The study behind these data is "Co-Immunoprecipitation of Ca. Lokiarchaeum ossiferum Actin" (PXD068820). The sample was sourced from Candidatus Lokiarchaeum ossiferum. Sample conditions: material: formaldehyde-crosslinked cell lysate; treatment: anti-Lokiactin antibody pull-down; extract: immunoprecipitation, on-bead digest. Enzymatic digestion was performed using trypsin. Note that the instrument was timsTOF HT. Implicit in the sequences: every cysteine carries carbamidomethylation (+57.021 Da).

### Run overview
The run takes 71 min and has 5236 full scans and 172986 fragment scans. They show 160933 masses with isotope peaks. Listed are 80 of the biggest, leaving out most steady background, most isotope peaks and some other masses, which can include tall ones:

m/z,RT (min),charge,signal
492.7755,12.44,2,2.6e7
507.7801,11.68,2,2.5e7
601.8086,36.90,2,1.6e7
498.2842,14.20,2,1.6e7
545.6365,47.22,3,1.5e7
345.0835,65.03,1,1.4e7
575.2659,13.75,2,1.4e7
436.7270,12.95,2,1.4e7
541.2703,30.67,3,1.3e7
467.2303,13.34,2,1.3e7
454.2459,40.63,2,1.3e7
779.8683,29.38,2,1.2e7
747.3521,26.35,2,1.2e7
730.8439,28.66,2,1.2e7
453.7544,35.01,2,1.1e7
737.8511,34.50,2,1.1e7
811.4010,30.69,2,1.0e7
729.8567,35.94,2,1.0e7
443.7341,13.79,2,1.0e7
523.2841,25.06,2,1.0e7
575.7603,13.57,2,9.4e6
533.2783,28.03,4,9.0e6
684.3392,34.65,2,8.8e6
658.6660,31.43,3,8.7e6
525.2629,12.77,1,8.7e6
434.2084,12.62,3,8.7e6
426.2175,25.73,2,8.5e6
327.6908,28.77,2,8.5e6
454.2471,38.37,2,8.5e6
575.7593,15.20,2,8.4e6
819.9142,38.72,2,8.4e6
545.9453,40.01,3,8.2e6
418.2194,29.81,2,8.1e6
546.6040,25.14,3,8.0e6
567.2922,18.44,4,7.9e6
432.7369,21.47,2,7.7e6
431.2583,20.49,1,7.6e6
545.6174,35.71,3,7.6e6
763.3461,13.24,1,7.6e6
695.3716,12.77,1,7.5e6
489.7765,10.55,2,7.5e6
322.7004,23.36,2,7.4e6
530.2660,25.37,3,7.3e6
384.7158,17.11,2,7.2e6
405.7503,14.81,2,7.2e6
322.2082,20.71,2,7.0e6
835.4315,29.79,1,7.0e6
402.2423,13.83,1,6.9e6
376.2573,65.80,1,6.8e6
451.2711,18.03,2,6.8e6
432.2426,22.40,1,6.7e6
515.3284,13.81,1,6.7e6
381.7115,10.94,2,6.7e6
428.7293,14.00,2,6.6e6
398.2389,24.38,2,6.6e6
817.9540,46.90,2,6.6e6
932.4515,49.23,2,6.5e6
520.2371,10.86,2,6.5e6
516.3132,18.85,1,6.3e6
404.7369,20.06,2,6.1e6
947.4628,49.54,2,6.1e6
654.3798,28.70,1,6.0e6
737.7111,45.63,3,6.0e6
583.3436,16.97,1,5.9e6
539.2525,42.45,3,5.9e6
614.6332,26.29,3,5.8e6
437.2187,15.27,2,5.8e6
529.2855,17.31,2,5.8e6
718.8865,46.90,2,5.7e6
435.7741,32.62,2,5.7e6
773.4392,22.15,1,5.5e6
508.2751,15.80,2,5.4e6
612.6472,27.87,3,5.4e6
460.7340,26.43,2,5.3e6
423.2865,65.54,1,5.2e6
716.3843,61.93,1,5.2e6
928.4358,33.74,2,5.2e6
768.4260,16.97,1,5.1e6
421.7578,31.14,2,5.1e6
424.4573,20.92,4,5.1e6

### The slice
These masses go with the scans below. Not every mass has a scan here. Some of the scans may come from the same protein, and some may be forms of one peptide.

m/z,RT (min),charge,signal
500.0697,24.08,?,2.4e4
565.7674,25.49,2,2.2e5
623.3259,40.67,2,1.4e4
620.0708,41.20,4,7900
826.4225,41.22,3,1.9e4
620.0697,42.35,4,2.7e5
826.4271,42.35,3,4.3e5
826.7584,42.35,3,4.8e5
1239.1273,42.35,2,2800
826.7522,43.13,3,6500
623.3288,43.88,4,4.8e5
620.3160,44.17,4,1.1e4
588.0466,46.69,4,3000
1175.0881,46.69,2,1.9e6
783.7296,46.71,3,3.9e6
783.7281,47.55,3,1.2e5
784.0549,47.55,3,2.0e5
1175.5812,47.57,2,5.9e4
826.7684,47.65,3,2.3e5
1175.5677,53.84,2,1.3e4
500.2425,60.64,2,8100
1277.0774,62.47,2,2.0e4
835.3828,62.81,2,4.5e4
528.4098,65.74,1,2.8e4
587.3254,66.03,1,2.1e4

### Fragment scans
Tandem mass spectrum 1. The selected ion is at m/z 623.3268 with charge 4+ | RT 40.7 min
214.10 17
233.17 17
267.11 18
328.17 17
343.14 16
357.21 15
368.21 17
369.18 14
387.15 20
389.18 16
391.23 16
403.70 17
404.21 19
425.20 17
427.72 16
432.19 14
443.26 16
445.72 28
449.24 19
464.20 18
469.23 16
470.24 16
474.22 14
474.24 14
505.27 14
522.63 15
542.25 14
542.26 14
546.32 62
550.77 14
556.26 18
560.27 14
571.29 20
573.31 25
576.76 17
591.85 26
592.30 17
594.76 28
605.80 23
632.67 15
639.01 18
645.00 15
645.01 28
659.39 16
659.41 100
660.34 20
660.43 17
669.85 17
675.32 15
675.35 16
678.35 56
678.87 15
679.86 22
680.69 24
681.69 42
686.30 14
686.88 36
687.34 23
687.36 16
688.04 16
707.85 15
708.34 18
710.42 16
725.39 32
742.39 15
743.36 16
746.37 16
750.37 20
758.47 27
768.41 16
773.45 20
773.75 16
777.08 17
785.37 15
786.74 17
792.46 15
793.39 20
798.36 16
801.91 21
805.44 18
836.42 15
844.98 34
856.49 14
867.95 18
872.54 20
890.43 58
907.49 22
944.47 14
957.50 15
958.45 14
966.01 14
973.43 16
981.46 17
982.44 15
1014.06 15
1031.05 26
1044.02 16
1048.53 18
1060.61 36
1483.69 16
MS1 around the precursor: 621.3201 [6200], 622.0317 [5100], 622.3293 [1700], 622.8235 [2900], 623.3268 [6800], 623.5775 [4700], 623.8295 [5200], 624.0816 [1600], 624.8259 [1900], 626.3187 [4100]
Candidate: NGFIQSLKDDPSQSTNVLGEAK(me)K (long shot); else NGFIQSLKDDPSQSTNVLGE(me)AKK (long shot)
Too few site-determining ions to place the modification firmly.
Peak annotations (first sequence):
659.41  y6
546.32  y5
678.35  y13-NH3++
686.88  y13++
1060.61  y10
801.91  y15++
793.39  y15-NH3++
872.54  y8
750.37  b14-H2O++
773.75  y21+++
742.39  b7-H2O
957.50  y18-NH3++
550.77  b10-H2O++
966.01  y18++

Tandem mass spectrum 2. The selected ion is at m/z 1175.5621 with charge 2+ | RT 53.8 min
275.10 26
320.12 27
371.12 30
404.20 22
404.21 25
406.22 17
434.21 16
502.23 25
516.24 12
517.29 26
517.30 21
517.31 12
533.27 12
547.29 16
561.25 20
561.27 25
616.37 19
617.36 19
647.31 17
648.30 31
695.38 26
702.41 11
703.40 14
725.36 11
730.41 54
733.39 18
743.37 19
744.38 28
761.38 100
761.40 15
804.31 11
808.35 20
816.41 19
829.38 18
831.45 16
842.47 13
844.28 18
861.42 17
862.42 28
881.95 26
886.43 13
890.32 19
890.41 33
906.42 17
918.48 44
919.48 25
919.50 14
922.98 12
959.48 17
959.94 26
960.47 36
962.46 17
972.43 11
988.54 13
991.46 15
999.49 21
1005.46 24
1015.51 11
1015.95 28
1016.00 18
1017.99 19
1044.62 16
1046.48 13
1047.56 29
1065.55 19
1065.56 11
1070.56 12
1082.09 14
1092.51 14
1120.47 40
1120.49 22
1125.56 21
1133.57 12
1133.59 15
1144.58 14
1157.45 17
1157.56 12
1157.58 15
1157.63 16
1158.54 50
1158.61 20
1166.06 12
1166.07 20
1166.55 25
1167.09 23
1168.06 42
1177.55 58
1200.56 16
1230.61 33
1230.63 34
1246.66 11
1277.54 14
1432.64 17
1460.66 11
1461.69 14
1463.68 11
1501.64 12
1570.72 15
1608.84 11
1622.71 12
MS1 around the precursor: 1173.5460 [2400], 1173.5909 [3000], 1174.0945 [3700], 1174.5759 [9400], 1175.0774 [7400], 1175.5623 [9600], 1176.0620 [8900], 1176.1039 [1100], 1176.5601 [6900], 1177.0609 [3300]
Candidate: N(deam)GFIQSLKDDPSQSTNVLGEAK at M+1 (very likely)
Peak annotations:
761.38  b7
730.41  y7
918.48  y9
1230.63  y12
648.30  b6
744.38  b7-H2O M+1
1166.55  prec-NH3++
404.21  y4
561.27  b5
517.30  y5
1166.07  prec-H2O++
616.37  y6
743.37  b7-H2O
733.39  a7
831.45  y8
886.43  y17-NH3++
1133.57  y11
533.27  a5
1015.51  y19++

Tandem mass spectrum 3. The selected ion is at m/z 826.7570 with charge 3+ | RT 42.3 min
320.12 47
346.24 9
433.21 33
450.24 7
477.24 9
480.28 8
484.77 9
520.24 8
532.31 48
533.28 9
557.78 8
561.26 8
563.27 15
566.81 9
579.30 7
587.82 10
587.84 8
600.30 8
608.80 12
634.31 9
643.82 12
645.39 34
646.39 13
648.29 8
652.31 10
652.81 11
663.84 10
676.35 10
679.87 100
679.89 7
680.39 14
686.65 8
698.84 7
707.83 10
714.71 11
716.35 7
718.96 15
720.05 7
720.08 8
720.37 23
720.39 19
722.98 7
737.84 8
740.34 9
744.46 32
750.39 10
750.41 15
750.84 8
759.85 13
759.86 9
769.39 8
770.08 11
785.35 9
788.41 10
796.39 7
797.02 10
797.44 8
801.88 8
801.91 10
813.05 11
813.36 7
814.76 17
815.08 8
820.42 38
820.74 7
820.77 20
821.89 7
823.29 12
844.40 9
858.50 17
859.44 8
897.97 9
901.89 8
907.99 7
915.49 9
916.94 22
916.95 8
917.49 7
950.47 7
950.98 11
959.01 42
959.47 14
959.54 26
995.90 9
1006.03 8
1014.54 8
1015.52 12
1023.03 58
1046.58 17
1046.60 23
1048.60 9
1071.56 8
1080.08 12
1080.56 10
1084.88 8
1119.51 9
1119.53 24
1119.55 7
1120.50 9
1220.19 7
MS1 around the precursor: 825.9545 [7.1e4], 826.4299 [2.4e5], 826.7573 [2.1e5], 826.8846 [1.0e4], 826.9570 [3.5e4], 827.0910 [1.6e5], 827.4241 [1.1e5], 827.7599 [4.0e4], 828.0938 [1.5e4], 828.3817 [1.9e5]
Candidate: N(deam)GFIQSLKDDPSQSTNVLGEAKK at M+1 (very likely)
Peak annotations:
679.87  y13++
1023.03  y19++
532.31  y5
320.12  b3
959.01  y18++
820.42  prec-H2O+++
645.39  y6
433.21  b4
744.46  y7
959.54  y9
1119.53  b10
916.94  b17++
720.39  y20+++ M+1
1046.58  y10
858.50  y8
608.80  b11++
652.81  b12++ M+1
707.83  b13-NH3++
587.82  y11++
652.31  b12++
915.49  y17++
759.86  b14++
346.24  y3
561.26  b5
648.29  b6
480.28  y9++
579.30  y11-NH3++
716.35  b13++
820.74  prec-NH3+++
720.05  y20+++

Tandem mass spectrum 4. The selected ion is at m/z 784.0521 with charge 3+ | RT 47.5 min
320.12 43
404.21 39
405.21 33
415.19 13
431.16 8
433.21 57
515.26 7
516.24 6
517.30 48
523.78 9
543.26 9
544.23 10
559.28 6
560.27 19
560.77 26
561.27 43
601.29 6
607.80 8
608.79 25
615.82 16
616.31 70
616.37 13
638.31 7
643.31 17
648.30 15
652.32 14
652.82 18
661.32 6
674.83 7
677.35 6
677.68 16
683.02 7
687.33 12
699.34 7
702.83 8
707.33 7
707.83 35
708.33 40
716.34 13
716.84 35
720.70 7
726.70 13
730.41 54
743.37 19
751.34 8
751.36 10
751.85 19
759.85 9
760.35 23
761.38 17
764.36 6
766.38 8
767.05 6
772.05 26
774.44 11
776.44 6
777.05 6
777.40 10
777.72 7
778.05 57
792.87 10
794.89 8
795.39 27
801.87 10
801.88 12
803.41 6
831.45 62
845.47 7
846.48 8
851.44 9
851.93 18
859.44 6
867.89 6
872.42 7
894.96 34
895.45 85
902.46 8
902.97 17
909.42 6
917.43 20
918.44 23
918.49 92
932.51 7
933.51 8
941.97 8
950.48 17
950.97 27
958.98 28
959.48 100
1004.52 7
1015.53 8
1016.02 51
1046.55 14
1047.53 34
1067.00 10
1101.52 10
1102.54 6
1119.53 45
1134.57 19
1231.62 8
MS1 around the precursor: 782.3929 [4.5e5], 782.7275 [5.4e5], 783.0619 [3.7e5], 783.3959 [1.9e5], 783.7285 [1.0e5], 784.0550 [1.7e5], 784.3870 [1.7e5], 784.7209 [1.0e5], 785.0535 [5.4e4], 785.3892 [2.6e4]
Candidate: N(deam)GFIQSLKDDPSQ(deam)STNVLGEAK (near certain)
Peak annotations:
959.48  y18++
918.49  y9
895.45  y17++
616.31  y12++
831.45  y8
778.05  prec-H2O+++
433.21  b4
730.41  y7
1016.02  y19++
517.30  y5
1119.53  b10
561.27  b5
320.12  b3
708.33  b13-H2O++ M+1
404.21  y4
716.84  b13++
707.83  b13-H2O++
1047.53  y10
405.21  a4
795.39  y15++
950.97  y18-NH3++
560.77  b10++ M+1
608.79  b11++
760.35  b14++
917.43  b17++
560.27  b10++
743.37  b7-H2O
1134.57  y11
652.82  b12++ M+1
851.93  y16++
950.48  y18-H2O++
643.31  b12-H2O++
761.38  b7
677.68  y19+++
648.30  b6
652.32  b12++
726.70  y20+++
415.19  b4-H2O
616.37  y6
1067.00  b20++
801.87  b15-H2O++
1101.52  b10-H2O
544.23  b5-NH3
543.26  b5-H2O
751.34  b14-H2O++
1231.62  y12
607.80  y12-NH3++
515.26  y10-H2O++
559.28  y11-NH3++
867.89  b16++

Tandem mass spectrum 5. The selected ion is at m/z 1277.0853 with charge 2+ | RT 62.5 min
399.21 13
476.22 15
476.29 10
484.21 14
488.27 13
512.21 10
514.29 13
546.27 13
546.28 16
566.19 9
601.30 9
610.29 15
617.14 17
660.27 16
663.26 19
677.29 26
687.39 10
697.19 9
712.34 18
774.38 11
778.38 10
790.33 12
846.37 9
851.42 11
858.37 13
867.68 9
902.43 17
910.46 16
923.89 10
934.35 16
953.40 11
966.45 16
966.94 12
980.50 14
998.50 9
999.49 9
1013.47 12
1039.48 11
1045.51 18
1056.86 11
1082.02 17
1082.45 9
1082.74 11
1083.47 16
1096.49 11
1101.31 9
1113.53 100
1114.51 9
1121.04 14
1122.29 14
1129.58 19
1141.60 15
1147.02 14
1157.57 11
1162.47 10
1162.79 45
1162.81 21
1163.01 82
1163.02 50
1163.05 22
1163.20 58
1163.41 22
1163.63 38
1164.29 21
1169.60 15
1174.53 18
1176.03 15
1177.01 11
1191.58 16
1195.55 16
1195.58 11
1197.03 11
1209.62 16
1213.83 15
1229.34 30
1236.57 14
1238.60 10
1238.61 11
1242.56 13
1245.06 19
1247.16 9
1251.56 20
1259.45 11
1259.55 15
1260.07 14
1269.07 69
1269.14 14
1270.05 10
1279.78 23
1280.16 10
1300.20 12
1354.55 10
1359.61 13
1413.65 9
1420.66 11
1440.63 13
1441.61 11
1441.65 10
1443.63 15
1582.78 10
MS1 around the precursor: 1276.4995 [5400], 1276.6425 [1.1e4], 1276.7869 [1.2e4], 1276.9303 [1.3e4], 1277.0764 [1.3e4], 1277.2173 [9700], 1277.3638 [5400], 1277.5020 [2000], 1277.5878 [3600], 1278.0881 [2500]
Candidate: DQQSAFYEILNMPNLNEEQRN (toss-up)
Peak annotations:
1113.53  y9
677.29  b6
902.43  y7
1195.55  b10
660.27  b6-NH3
1147.02  y19-NH3++
546.27  y4
1440.63  b12
1096.49  y9-NH3
1039.48  y17-NH3++
512.21  b5-H2O

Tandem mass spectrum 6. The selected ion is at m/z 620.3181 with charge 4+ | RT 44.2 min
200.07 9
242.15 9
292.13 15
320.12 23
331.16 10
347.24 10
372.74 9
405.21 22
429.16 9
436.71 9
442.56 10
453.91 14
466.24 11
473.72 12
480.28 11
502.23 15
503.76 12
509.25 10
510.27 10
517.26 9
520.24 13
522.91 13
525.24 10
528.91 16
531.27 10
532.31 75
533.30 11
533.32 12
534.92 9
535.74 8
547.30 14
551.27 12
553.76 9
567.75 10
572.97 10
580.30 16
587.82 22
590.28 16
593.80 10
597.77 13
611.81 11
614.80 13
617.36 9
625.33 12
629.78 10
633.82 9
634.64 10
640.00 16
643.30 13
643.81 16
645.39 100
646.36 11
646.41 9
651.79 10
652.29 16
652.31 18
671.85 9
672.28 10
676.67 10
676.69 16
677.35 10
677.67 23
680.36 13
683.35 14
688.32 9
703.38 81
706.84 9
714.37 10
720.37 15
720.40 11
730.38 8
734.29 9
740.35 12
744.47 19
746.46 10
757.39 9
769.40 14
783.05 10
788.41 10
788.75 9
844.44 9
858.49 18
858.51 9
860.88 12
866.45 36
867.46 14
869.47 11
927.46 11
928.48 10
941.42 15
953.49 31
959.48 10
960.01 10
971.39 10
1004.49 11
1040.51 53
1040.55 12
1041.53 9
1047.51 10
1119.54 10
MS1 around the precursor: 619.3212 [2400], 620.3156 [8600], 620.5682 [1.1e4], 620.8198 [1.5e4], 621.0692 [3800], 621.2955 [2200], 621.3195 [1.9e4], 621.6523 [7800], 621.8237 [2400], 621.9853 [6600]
Candidate: N(deam)GFIQSLKDDPSQSTNVLGEAKK at M+1 (toss-up); else N(deam)GFIQSLKDDPSQ(deam)STNVLGEAKK (toss-up)
The extra dalton could be deamidation or an isotope peak.
Peak annotations (first sequence):
645.39  y6
532.31  y5
320.12  b3
587.82  y11++
744.47  y7
652.31  b12++
643.81  b12-NH3++
292.13  a3
643.30  b12-H2O++
551.27  b10-H2O++
1004.49  b9
480.28  y9++
572.97  y16+++
1119.54  b10
372.74  y7++
858.51  y8

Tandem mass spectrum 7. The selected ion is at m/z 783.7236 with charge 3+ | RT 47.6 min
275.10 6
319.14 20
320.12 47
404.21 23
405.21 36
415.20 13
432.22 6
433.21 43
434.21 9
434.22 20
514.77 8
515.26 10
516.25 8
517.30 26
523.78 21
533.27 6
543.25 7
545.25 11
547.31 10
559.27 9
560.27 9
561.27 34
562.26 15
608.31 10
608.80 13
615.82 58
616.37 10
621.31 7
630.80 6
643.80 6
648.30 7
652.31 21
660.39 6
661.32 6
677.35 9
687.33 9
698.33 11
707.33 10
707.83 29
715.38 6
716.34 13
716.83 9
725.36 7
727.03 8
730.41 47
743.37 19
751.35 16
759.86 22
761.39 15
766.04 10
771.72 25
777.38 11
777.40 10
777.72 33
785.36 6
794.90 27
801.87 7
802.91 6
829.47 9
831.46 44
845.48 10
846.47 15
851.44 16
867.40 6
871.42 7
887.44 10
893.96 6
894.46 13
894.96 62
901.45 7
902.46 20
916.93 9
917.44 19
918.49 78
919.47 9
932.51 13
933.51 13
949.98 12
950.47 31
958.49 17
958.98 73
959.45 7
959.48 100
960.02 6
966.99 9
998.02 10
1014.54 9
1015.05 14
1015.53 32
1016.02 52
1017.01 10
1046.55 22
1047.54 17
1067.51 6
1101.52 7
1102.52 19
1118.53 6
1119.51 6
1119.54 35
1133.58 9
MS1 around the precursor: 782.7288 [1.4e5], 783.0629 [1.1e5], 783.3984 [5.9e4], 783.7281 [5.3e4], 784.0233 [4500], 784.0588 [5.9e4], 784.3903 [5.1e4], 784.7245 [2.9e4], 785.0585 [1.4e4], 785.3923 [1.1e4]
Relative to scan 4, this peptide measures about 0.99 Da lighter. Recurring here: that scan's b11++, b12++, y4, y5, y6, y7, y8 and y9. Shifted by that mass, divided by the ion's charge: scan 4's b13++ to 716.34, b14++ to 759.86, b16++ to 867.40, b17++ to 916.93, y10 to 1046.55.
Candidate: N(deam)GFIQSLKDDPSQSTNVLGEAK (near certain)
Peak annotations:
959.48  y18++ M+1
918.49  y9
958.98  y18++
894.96  y17++
615.82  y12++
1016.02  y19++ M+1
730.41  y7
320.12  b3
831.46  y8
433.21  b4
405.21  a4
1119.54  b10
561.27  b5
777.72  prec-H2O+++
1015.53  y19++
950.47  y18-NH3++
707.83  b13-NH3++
794.90  y15++
517.30  y5
404.21  y4
1046.55  y10
759.86  b14++
523.78  y10++
652.31  b12++
917.44  b17++ M+1
1102.52  b10-NH3
751.35  b14-NH3++
851.44  y16++
761.39  b7
716.34  b13++
608.80  b11++
415.20  b4-H2O
949.98  y18-H2O++
707.33  b13-H2O++
616.37  y6
515.26  y10-NH3++
677.35  y19+++
916.93  b17++
560.27  b10++
1133.58  y11
514.77  y10-H2O++
648.30  b6
1101.52  b10-H2O
801.87  b15-NH3++
543.25  b5-H2O
867.40  b16++
643.80  b12-NH3++
533.27  a5

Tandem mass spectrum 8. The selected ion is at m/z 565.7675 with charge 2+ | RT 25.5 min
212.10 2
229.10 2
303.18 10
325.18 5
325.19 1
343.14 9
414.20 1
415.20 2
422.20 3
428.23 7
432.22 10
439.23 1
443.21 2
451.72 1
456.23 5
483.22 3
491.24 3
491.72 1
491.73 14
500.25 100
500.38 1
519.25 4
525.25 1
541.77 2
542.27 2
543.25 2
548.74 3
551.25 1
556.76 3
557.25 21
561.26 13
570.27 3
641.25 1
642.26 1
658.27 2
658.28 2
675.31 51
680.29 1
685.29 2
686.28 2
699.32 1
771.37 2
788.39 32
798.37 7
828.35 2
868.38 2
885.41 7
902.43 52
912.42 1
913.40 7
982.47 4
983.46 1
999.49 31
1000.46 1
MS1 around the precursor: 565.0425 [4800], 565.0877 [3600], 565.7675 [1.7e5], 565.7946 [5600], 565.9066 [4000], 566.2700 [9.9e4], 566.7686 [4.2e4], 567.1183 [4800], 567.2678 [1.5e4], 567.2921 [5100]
Candidate: MPNLNEEQR (near certain)
Peak annotations:
500.25  y8++
902.43  y7
675.31  y5
788.39  y6
999.49  y8
557.25  prec-NH3++
491.73  y8-NH3++
561.26  y4
303.18  y2
432.22  y3
343.14  b3
428.23  a4
885.41  y7-NH3
456.23  b4
325.18  internal PNL
982.47  y8-NH3
491.24  y8-H2O++
570.27  b5
556.76  prec-H2O++
229.10  b2
828.35  b7
658.28  y5-NH3
212.10  internal PN
771.37  y6-NH3
543.25  y4-H2O
415.20  y3-NH3
699.32  b6
439.23  internal PNLN
451.72  y7++

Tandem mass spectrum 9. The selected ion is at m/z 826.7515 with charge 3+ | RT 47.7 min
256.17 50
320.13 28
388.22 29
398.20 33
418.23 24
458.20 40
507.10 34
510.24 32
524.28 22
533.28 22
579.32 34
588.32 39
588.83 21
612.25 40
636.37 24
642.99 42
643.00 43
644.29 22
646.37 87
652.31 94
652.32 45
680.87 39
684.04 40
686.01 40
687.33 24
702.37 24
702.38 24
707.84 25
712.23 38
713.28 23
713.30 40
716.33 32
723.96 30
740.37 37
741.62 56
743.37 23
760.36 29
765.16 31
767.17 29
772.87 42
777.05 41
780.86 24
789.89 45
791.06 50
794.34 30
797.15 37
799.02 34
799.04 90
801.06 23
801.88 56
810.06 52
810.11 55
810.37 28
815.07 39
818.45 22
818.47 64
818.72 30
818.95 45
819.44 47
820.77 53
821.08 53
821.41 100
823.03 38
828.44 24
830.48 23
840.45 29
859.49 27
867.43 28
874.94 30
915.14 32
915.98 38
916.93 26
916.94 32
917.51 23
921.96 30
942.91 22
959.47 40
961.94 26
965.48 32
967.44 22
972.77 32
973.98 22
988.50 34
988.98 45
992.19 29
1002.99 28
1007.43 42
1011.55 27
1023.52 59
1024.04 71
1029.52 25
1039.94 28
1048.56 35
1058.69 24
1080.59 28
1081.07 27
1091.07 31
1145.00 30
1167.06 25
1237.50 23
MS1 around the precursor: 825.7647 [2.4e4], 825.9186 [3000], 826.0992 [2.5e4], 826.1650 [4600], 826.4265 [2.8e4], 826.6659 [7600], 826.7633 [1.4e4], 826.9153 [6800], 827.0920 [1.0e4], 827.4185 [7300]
Candidate: not identified

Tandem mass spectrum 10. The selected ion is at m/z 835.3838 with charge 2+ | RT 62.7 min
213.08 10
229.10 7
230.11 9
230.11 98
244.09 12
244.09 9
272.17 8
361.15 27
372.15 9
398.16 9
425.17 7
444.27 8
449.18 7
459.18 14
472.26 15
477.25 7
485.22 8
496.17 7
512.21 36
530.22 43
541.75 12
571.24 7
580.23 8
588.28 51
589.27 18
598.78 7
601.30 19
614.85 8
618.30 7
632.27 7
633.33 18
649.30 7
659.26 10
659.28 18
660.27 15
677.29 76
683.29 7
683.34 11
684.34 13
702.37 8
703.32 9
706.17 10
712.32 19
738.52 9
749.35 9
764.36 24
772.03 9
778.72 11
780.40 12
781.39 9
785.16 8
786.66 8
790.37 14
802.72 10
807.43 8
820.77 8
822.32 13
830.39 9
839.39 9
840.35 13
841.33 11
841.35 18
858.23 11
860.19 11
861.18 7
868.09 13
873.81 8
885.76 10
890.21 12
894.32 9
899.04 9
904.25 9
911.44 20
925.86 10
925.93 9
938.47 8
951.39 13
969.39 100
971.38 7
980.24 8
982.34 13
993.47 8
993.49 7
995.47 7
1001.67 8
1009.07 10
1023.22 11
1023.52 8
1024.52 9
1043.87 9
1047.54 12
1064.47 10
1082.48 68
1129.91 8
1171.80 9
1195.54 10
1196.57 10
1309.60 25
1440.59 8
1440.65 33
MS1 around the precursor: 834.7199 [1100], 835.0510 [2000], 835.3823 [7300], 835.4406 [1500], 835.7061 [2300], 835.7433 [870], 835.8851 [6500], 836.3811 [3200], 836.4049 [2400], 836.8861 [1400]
Candidate: DQQSAFYEILNMPN (near certain)
Peak annotations:
969.39  b8
230.11  y2
677.29  b6
1082.48  b9
588.28  y5
530.22  b5
512.21  b5-H2O
1440.65  b12
361.15  y3
1309.60  b11
659.28  b6-H2O
472.26  internal ILNM
660.27  b6-NH3
459.18  b4
951.39  b8-H2O
840.35  b7
684.34  y6-NH3
1195.54  b10
1064.47  b9-H2O
830.39  y7
244.09  b2
372.15  b3
993.47  y8
229.10  internal MP

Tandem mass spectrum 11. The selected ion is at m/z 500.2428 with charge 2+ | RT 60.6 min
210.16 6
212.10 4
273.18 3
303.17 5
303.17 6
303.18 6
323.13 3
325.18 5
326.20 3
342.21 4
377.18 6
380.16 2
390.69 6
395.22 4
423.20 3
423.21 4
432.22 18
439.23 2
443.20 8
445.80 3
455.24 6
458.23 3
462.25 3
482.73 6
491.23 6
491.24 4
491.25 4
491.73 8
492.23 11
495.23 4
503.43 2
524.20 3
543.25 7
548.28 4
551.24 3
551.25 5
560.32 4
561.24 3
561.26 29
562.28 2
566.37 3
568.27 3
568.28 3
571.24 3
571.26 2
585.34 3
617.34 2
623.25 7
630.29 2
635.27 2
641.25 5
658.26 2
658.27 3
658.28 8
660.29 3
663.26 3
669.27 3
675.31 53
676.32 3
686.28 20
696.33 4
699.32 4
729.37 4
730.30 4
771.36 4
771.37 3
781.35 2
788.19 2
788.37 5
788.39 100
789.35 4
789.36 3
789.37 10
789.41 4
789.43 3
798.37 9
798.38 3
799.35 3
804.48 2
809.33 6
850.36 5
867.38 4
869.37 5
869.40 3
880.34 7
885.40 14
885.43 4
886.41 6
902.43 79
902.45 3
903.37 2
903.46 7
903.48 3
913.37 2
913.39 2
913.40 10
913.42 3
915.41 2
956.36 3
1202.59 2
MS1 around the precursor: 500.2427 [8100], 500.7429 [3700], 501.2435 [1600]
Compared with scan 8, the neutral mass is about 131.05 Da lighter. Recurring here: scan 8's y2, y3, y4, y5, y6 and y7. Shifted by that mass: scan 8's b4 to 325.18 (b3 here), b5 to 439.23 (b4 here), b6 to 568.27 (b5 here).
Candidate: PNLNEEQR (near certain)
Peak annotations:
788.39  y6
902.43  y7
675.31  y5
561.26  y4
432.22  y3
885.40  y7-NH3
491.73  prec-NH3++
443.20  y7-NH3++
658.28  y5-NH3
543.25  y4-H2O
303.18  y2
325.18  b3
551.25  b5-NH3
771.36  y6-NH3
212.10  b2
491.24  prec-H2O++
568.27  b5
439.23  b4

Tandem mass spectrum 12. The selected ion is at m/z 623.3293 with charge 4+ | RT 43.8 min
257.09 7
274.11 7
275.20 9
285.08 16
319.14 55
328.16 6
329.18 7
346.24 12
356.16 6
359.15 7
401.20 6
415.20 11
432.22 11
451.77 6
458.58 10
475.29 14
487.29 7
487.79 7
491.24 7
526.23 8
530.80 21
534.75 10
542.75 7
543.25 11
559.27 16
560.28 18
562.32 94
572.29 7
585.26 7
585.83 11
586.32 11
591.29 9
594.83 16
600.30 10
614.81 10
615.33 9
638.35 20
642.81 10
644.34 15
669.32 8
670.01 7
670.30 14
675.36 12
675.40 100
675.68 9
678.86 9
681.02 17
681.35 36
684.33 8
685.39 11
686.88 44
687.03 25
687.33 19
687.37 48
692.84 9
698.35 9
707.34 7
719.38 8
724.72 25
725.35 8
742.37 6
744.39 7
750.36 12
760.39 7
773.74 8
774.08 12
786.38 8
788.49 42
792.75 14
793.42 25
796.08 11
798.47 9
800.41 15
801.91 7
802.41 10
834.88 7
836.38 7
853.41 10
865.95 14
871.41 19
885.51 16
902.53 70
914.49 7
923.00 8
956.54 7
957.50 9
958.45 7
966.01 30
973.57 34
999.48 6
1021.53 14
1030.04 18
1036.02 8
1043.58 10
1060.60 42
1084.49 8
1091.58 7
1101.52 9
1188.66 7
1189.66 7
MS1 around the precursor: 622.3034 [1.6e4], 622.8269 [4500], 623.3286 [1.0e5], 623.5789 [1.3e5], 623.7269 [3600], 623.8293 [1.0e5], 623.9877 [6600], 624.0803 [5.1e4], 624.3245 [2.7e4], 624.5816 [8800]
Candidate: NGFIQSLKDDPSQSTNVLGE(me)AKK (toss-up)
Peak annotations:
319.14  b3
686.88  y13++
1060.60  y10
973.57  y9
966.01  y18++
687.03  y19+++
724.72  y20+++
530.80  y10++
638.35  y12++
560.28  b5
1030.04  y19++
594.83  y11++
644.34  y18+++
792.75  y22+++
865.95  y16++
1021.53  y19-NH3++
750.36  b14-H2O++
774.08  y21+++ M+1
346.24  y3
586.32  y11-NH3++
585.83  y11-H2O++
432.22  b4
415.20  b4-NH3
642.81  b12-H2O++
1043.58  y10-NH3
802.41  y15++ M+1
615.33  y17+++
957.50  y18-NH3++
1101.52  b10-NH3
773.74  y21+++
760.39  b7
359.15  internal KDD
487.79  y9++ M+1
1189.66  y11 M+1
707.34  b13-NH3++
801.91  y15++
1188.66  y11
956.54  y9-NH3
744.39  y14++
487.29  y9++

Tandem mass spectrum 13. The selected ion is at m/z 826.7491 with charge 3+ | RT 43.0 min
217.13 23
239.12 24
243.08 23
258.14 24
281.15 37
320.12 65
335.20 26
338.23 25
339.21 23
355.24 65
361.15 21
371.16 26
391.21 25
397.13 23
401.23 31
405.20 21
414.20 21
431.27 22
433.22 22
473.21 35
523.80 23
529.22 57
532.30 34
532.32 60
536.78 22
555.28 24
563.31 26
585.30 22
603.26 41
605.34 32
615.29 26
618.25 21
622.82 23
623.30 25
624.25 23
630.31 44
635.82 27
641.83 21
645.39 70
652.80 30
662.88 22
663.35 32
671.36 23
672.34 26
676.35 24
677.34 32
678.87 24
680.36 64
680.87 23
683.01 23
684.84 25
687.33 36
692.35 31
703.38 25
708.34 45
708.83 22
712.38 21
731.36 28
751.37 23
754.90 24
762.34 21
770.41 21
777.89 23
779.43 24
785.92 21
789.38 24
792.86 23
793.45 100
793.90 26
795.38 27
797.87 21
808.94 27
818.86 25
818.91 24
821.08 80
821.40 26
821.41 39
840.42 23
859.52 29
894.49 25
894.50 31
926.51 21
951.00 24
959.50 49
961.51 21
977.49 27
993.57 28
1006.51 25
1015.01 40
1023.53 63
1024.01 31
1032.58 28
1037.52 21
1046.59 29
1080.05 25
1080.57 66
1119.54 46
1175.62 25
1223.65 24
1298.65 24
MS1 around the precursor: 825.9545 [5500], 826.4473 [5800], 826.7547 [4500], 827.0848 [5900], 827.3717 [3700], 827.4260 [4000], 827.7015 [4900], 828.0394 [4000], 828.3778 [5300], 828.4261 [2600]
Relative to scan 4, this peptide measures about 128.09 Da heavier. The peaks in common include that scan's b3 and b10. Shifted by that mass, divided by the ion's charge: that scan's y4 to 532.32 (y5 here), y5 to 645.39 (y6 here), y9 to 1046.59 (y10 here), y10 to 1175.62 (y11 here), y12++ to 680.36 (y13++ here).
Candidate: N(deam)GFIQSLKDDPSQ(deam)STNVLGEAKK (very likely)
Peak annotations:
821.08  prec-NH3+++
645.39  y6
320.12  b3
680.36  y13++
1023.53  y19++
532.32  y5
959.50  y18++
1119.54  b10
1015.01  y19-NH3++
1046.59  y10
795.38  y15++
1080.05  y20++
1175.62  y11
523.80  y10++
622.82  y12-H2O++
671.36  y13-H2O++

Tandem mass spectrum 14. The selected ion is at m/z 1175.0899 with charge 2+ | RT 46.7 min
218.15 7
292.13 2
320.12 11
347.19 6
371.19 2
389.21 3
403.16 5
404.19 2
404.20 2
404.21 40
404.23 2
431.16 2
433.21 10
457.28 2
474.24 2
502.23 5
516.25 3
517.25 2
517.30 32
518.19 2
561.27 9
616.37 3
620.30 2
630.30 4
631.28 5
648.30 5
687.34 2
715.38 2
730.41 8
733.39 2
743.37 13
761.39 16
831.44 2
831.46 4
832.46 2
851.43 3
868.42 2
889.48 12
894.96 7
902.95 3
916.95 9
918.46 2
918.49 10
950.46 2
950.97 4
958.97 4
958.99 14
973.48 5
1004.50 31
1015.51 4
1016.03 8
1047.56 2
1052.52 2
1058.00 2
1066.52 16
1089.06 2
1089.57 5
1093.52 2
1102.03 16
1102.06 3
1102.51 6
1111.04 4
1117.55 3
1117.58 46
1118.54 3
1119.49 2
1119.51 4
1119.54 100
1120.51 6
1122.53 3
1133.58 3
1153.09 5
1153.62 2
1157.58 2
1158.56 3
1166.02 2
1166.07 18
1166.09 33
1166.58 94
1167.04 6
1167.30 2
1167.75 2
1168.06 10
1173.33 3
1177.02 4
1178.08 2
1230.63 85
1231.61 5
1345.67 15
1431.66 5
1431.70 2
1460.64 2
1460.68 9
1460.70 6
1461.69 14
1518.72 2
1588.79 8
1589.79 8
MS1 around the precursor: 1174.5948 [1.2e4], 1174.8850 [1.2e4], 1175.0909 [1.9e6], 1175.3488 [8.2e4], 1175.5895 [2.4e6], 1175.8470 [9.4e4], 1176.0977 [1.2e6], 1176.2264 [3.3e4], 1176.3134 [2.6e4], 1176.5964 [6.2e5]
The same neutral mass as scan 7, in a different charge state. Recurring here: that scan's y7, y8, y9, y11, y16++, y17++, y18++ and y19++.
Candidate: N(deam)GFIQSLKDDPSQSTNVLGEAK (near certain)
Peak annotations:
1119.54  b10
1166.58  prec-NH3++
1230.63  y12
1117.58  y21++
404.21  y4
517.30  y5
1004.50  b9
1166.07  prec-H2O++
761.39  b7
1066.52  b20++
1102.03  b21++
1345.67  y13
1461.69  y14 M+1
958.99  y18++
743.37  b7-H2O
889.48  b8
320.12  b3
433.21  b4
918.49  y9
1460.68  y14
916.95  b17++
561.27  b5
1589.79  y15 M+1
730.41  y7
1588.79  y15
218.15  y2
894.96  y17++
1102.51  b10-NH3
347.19  y3
631.28  b6-NH3
1431.66  b13
973.48  b18++
648.30  b6
1089.57  y20++ M+1
831.46  y8
1015.51  y19++
630.30  b6-H2O
1133.58  y11
616.37  y6
851.43  y16++
950.46  y18-NH3++
733.39  a7
457.28  internal QSLK
1089.06  y20++
292.13  a3
1093.52  b21-NH3++
1058.00  b20-NH3++
1518.72  b14

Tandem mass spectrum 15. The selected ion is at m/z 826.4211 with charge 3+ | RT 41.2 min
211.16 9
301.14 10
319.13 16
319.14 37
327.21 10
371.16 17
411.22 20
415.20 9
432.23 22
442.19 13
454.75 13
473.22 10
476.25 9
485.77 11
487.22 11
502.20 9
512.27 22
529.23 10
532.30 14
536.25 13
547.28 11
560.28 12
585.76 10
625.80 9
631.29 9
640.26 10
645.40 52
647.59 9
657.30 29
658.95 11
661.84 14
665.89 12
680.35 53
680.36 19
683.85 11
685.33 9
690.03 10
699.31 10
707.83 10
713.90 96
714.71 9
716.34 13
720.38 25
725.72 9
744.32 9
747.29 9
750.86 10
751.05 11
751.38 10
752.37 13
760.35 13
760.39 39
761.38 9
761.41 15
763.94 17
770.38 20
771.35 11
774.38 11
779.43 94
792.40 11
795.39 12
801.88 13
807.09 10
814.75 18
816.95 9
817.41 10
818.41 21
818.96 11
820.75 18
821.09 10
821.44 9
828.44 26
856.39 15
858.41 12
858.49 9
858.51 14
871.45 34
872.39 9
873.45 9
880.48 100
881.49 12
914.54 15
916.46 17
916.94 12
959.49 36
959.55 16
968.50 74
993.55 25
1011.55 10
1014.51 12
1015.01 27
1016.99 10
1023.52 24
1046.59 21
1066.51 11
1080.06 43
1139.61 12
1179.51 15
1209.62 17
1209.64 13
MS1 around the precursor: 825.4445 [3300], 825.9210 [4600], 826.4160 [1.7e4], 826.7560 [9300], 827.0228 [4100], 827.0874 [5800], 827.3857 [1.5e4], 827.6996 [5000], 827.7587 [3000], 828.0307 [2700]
Relative to scan 13, the neutral mass is about 0.98 Da lighter. Recurring here: that scan's y5, y6, y10, y13++, y15++, y18++, y19++ and y20++. Shifted by that mass: that scan's b3 to 319.14.
Candidate: NGFIQSLKDDPSQ(deam)STNVLGEAKK (very likely)
Peak annotations:
645.40  y6
1080.06  y20++
760.39  b7
319.14  b3
959.49  y18++
1015.01  y19-NH3++
720.38  y20+++
1023.52  y19++
432.23  b4
1046.59  y10
680.36  y13++
820.75  prec-NH3+++
959.55  y9
858.51  y8
532.30  y5
716.34  b13++
801.88  b15-NH3++
560.28  b5
795.39  y15++
1014.51  y19-H2O++
858.41  b16-H2O++
916.94  b17++
1066.51  b20++
707.83  b13-NH3++
750.86  b14-H2O++
415.20  b4-NH3

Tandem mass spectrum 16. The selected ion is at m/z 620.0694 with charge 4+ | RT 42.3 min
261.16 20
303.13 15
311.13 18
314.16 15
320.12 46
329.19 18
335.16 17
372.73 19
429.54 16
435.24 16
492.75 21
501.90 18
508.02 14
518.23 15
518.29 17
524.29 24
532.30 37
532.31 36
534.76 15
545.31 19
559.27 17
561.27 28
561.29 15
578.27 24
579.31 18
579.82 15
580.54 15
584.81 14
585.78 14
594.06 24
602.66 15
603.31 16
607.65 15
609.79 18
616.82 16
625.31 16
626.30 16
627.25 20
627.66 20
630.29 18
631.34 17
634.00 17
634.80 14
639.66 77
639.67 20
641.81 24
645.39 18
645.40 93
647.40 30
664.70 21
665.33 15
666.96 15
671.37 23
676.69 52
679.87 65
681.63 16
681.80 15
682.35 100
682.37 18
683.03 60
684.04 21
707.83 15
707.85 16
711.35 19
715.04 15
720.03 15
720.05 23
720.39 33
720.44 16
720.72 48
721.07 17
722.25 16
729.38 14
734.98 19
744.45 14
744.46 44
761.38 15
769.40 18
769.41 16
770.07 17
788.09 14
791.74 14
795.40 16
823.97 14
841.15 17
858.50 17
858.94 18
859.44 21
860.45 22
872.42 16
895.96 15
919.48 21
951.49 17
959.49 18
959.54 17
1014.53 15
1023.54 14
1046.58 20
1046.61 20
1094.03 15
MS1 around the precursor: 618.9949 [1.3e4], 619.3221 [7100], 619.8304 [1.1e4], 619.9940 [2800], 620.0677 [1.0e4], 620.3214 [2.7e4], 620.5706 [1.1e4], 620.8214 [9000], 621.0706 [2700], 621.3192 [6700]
The same neutral mass as scan 15, at another charge. A modification may sit on another residue here, which would move the fragments between the two sites. Shared peaks include that scan's y5, y6, y8, y9 and y10.
Candidate: N(deam)GFIQSLKDDPSQSTNVLGEAKK (near certain)
Peak annotations:
682.35  y19+++
645.40  y6
679.87  y13++
720.72  y20+++ M+2
320.12  b3
744.46  y7
532.31  y5
720.39  y20+++ M+1
561.27  b5
671.37  y13-NH3++
720.05  y20+++
859.44  y16++ M+1
639.67  y18+++
1046.58  y10
372.73  y7++
579.31  y11-NH3++
858.94  y16++
630.29  b6-H2O
959.54  y9
631.34  y12++
858.50  y8
303.13  internal SQS
1014.53  y19-NH3++
707.83  b13-NH3++
761.38  b7
788.09  y22+++

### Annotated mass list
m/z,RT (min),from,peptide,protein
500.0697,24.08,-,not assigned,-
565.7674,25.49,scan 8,MPNLNEEQR,"spa of Staphylococcus aureus, a contaminant"
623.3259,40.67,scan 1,NGFIQSLKDDPSQSTNVLGEAK(me)K (only a guess),"spa of Staphylococcus aureus, a contaminant, if the peptide is right"
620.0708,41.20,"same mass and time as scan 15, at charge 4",NGFIQSLKDDPSQ(deam)STNVLGEAKK,"spa of Staphylococcus aureus, a contaminant"
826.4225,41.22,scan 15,NGFIQSLKDDPSQ(deam)STNVLGEAKK,"spa of Staphylococcus aureus, a contaminant"
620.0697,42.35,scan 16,N(deam)GFIQSLKDDPSQSTNVLGEAKK,"spa of Staphylococcus aureus, a contaminant"
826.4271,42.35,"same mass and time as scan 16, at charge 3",N(deam)GFIQSLKDDPSQSTNVLGEAKK,"spa of Staphylococcus aureus, a contaminant"
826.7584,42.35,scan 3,N(deam)GFIQSLKDDPSQSTNVLGEAKK at M+1,"spa of Staphylococcus aureus, a contaminant"
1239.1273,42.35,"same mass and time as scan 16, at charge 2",N(deam)GFIQSLKDDPSQSTNVLGEAKK,"spa of Staphylococcus aureus, a contaminant"
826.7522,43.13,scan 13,N(deam)GFIQSLKDDPSQ(deam)STNVLGEAKK,"spa of Staphylococcus aureus, a contaminant"
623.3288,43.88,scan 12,NGFIQSLKDDPSQSTNVLGE(me)AKK (only a guess),"spa of Staphylococcus aureus, a contaminant, if the peptide is right"
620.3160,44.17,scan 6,N(deam)GFIQSLKDDPSQSTNVLGEAKK at M+1 (uncertain),"spa of Staphylococcus aureus, a contaminant"
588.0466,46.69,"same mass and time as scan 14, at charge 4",N(deam)GFIQSLKDDPSQSTNVLGEAK,"spa of Staphylococcus aureus, a contaminant"
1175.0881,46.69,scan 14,N(deam)GFIQSLKDDPSQSTNVLGEAK,"spa of Staphylococcus aureus, a contaminant"
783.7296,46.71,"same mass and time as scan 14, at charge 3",N(deam)GFIQSLKDDPSQSTNVLGEAK,"spa of Staphylococcus aureus, a contaminant"
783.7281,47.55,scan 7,N(deam)GFIQSLKDDPSQSTNVLGEAK,"spa of Staphylococcus aureus, a contaminant"
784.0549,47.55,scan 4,N(deam)GFIQSLKDDPSQ(deam)STNVLGEAK,"spa of Staphylococcus aureus, a contaminant"
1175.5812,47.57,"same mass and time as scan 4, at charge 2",N(deam)GFIQSLKDDPSQ(deam)STNVLGEAK,"spa of Staphylococcus aureus, a contaminant"
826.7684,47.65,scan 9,not assigned,-
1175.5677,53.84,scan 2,N(deam)GFIQSLKDDPSQSTNVLGEAK at M+1,"spa of Staphylococcus aureus, a contaminant"
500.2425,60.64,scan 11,PNLNEEQR,"spa of Staphylococcus aureus, a contaminant"
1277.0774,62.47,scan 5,DQQSAFYEILNMPNLNEEQRN (only a guess),"spa of Staphylococcus aureus, a contaminant, if the peptide is right"
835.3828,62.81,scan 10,DQQSAFYEILNMPN,"spa of Staphylococcus aureus, a contaminant"
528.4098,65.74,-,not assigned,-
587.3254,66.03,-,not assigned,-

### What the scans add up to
- Scans 2, 3, 4, 6, 7, 8, 10, 11, 13, 14, 15 and 16: 5 peptides of Immunoglobulin G-binding protein A (spa, P38507, Staphylococcus aureus), a common contaminant. These scans cover residues 103-145 of its 508 residues. Scans 1, 5 and 12 may belong here too.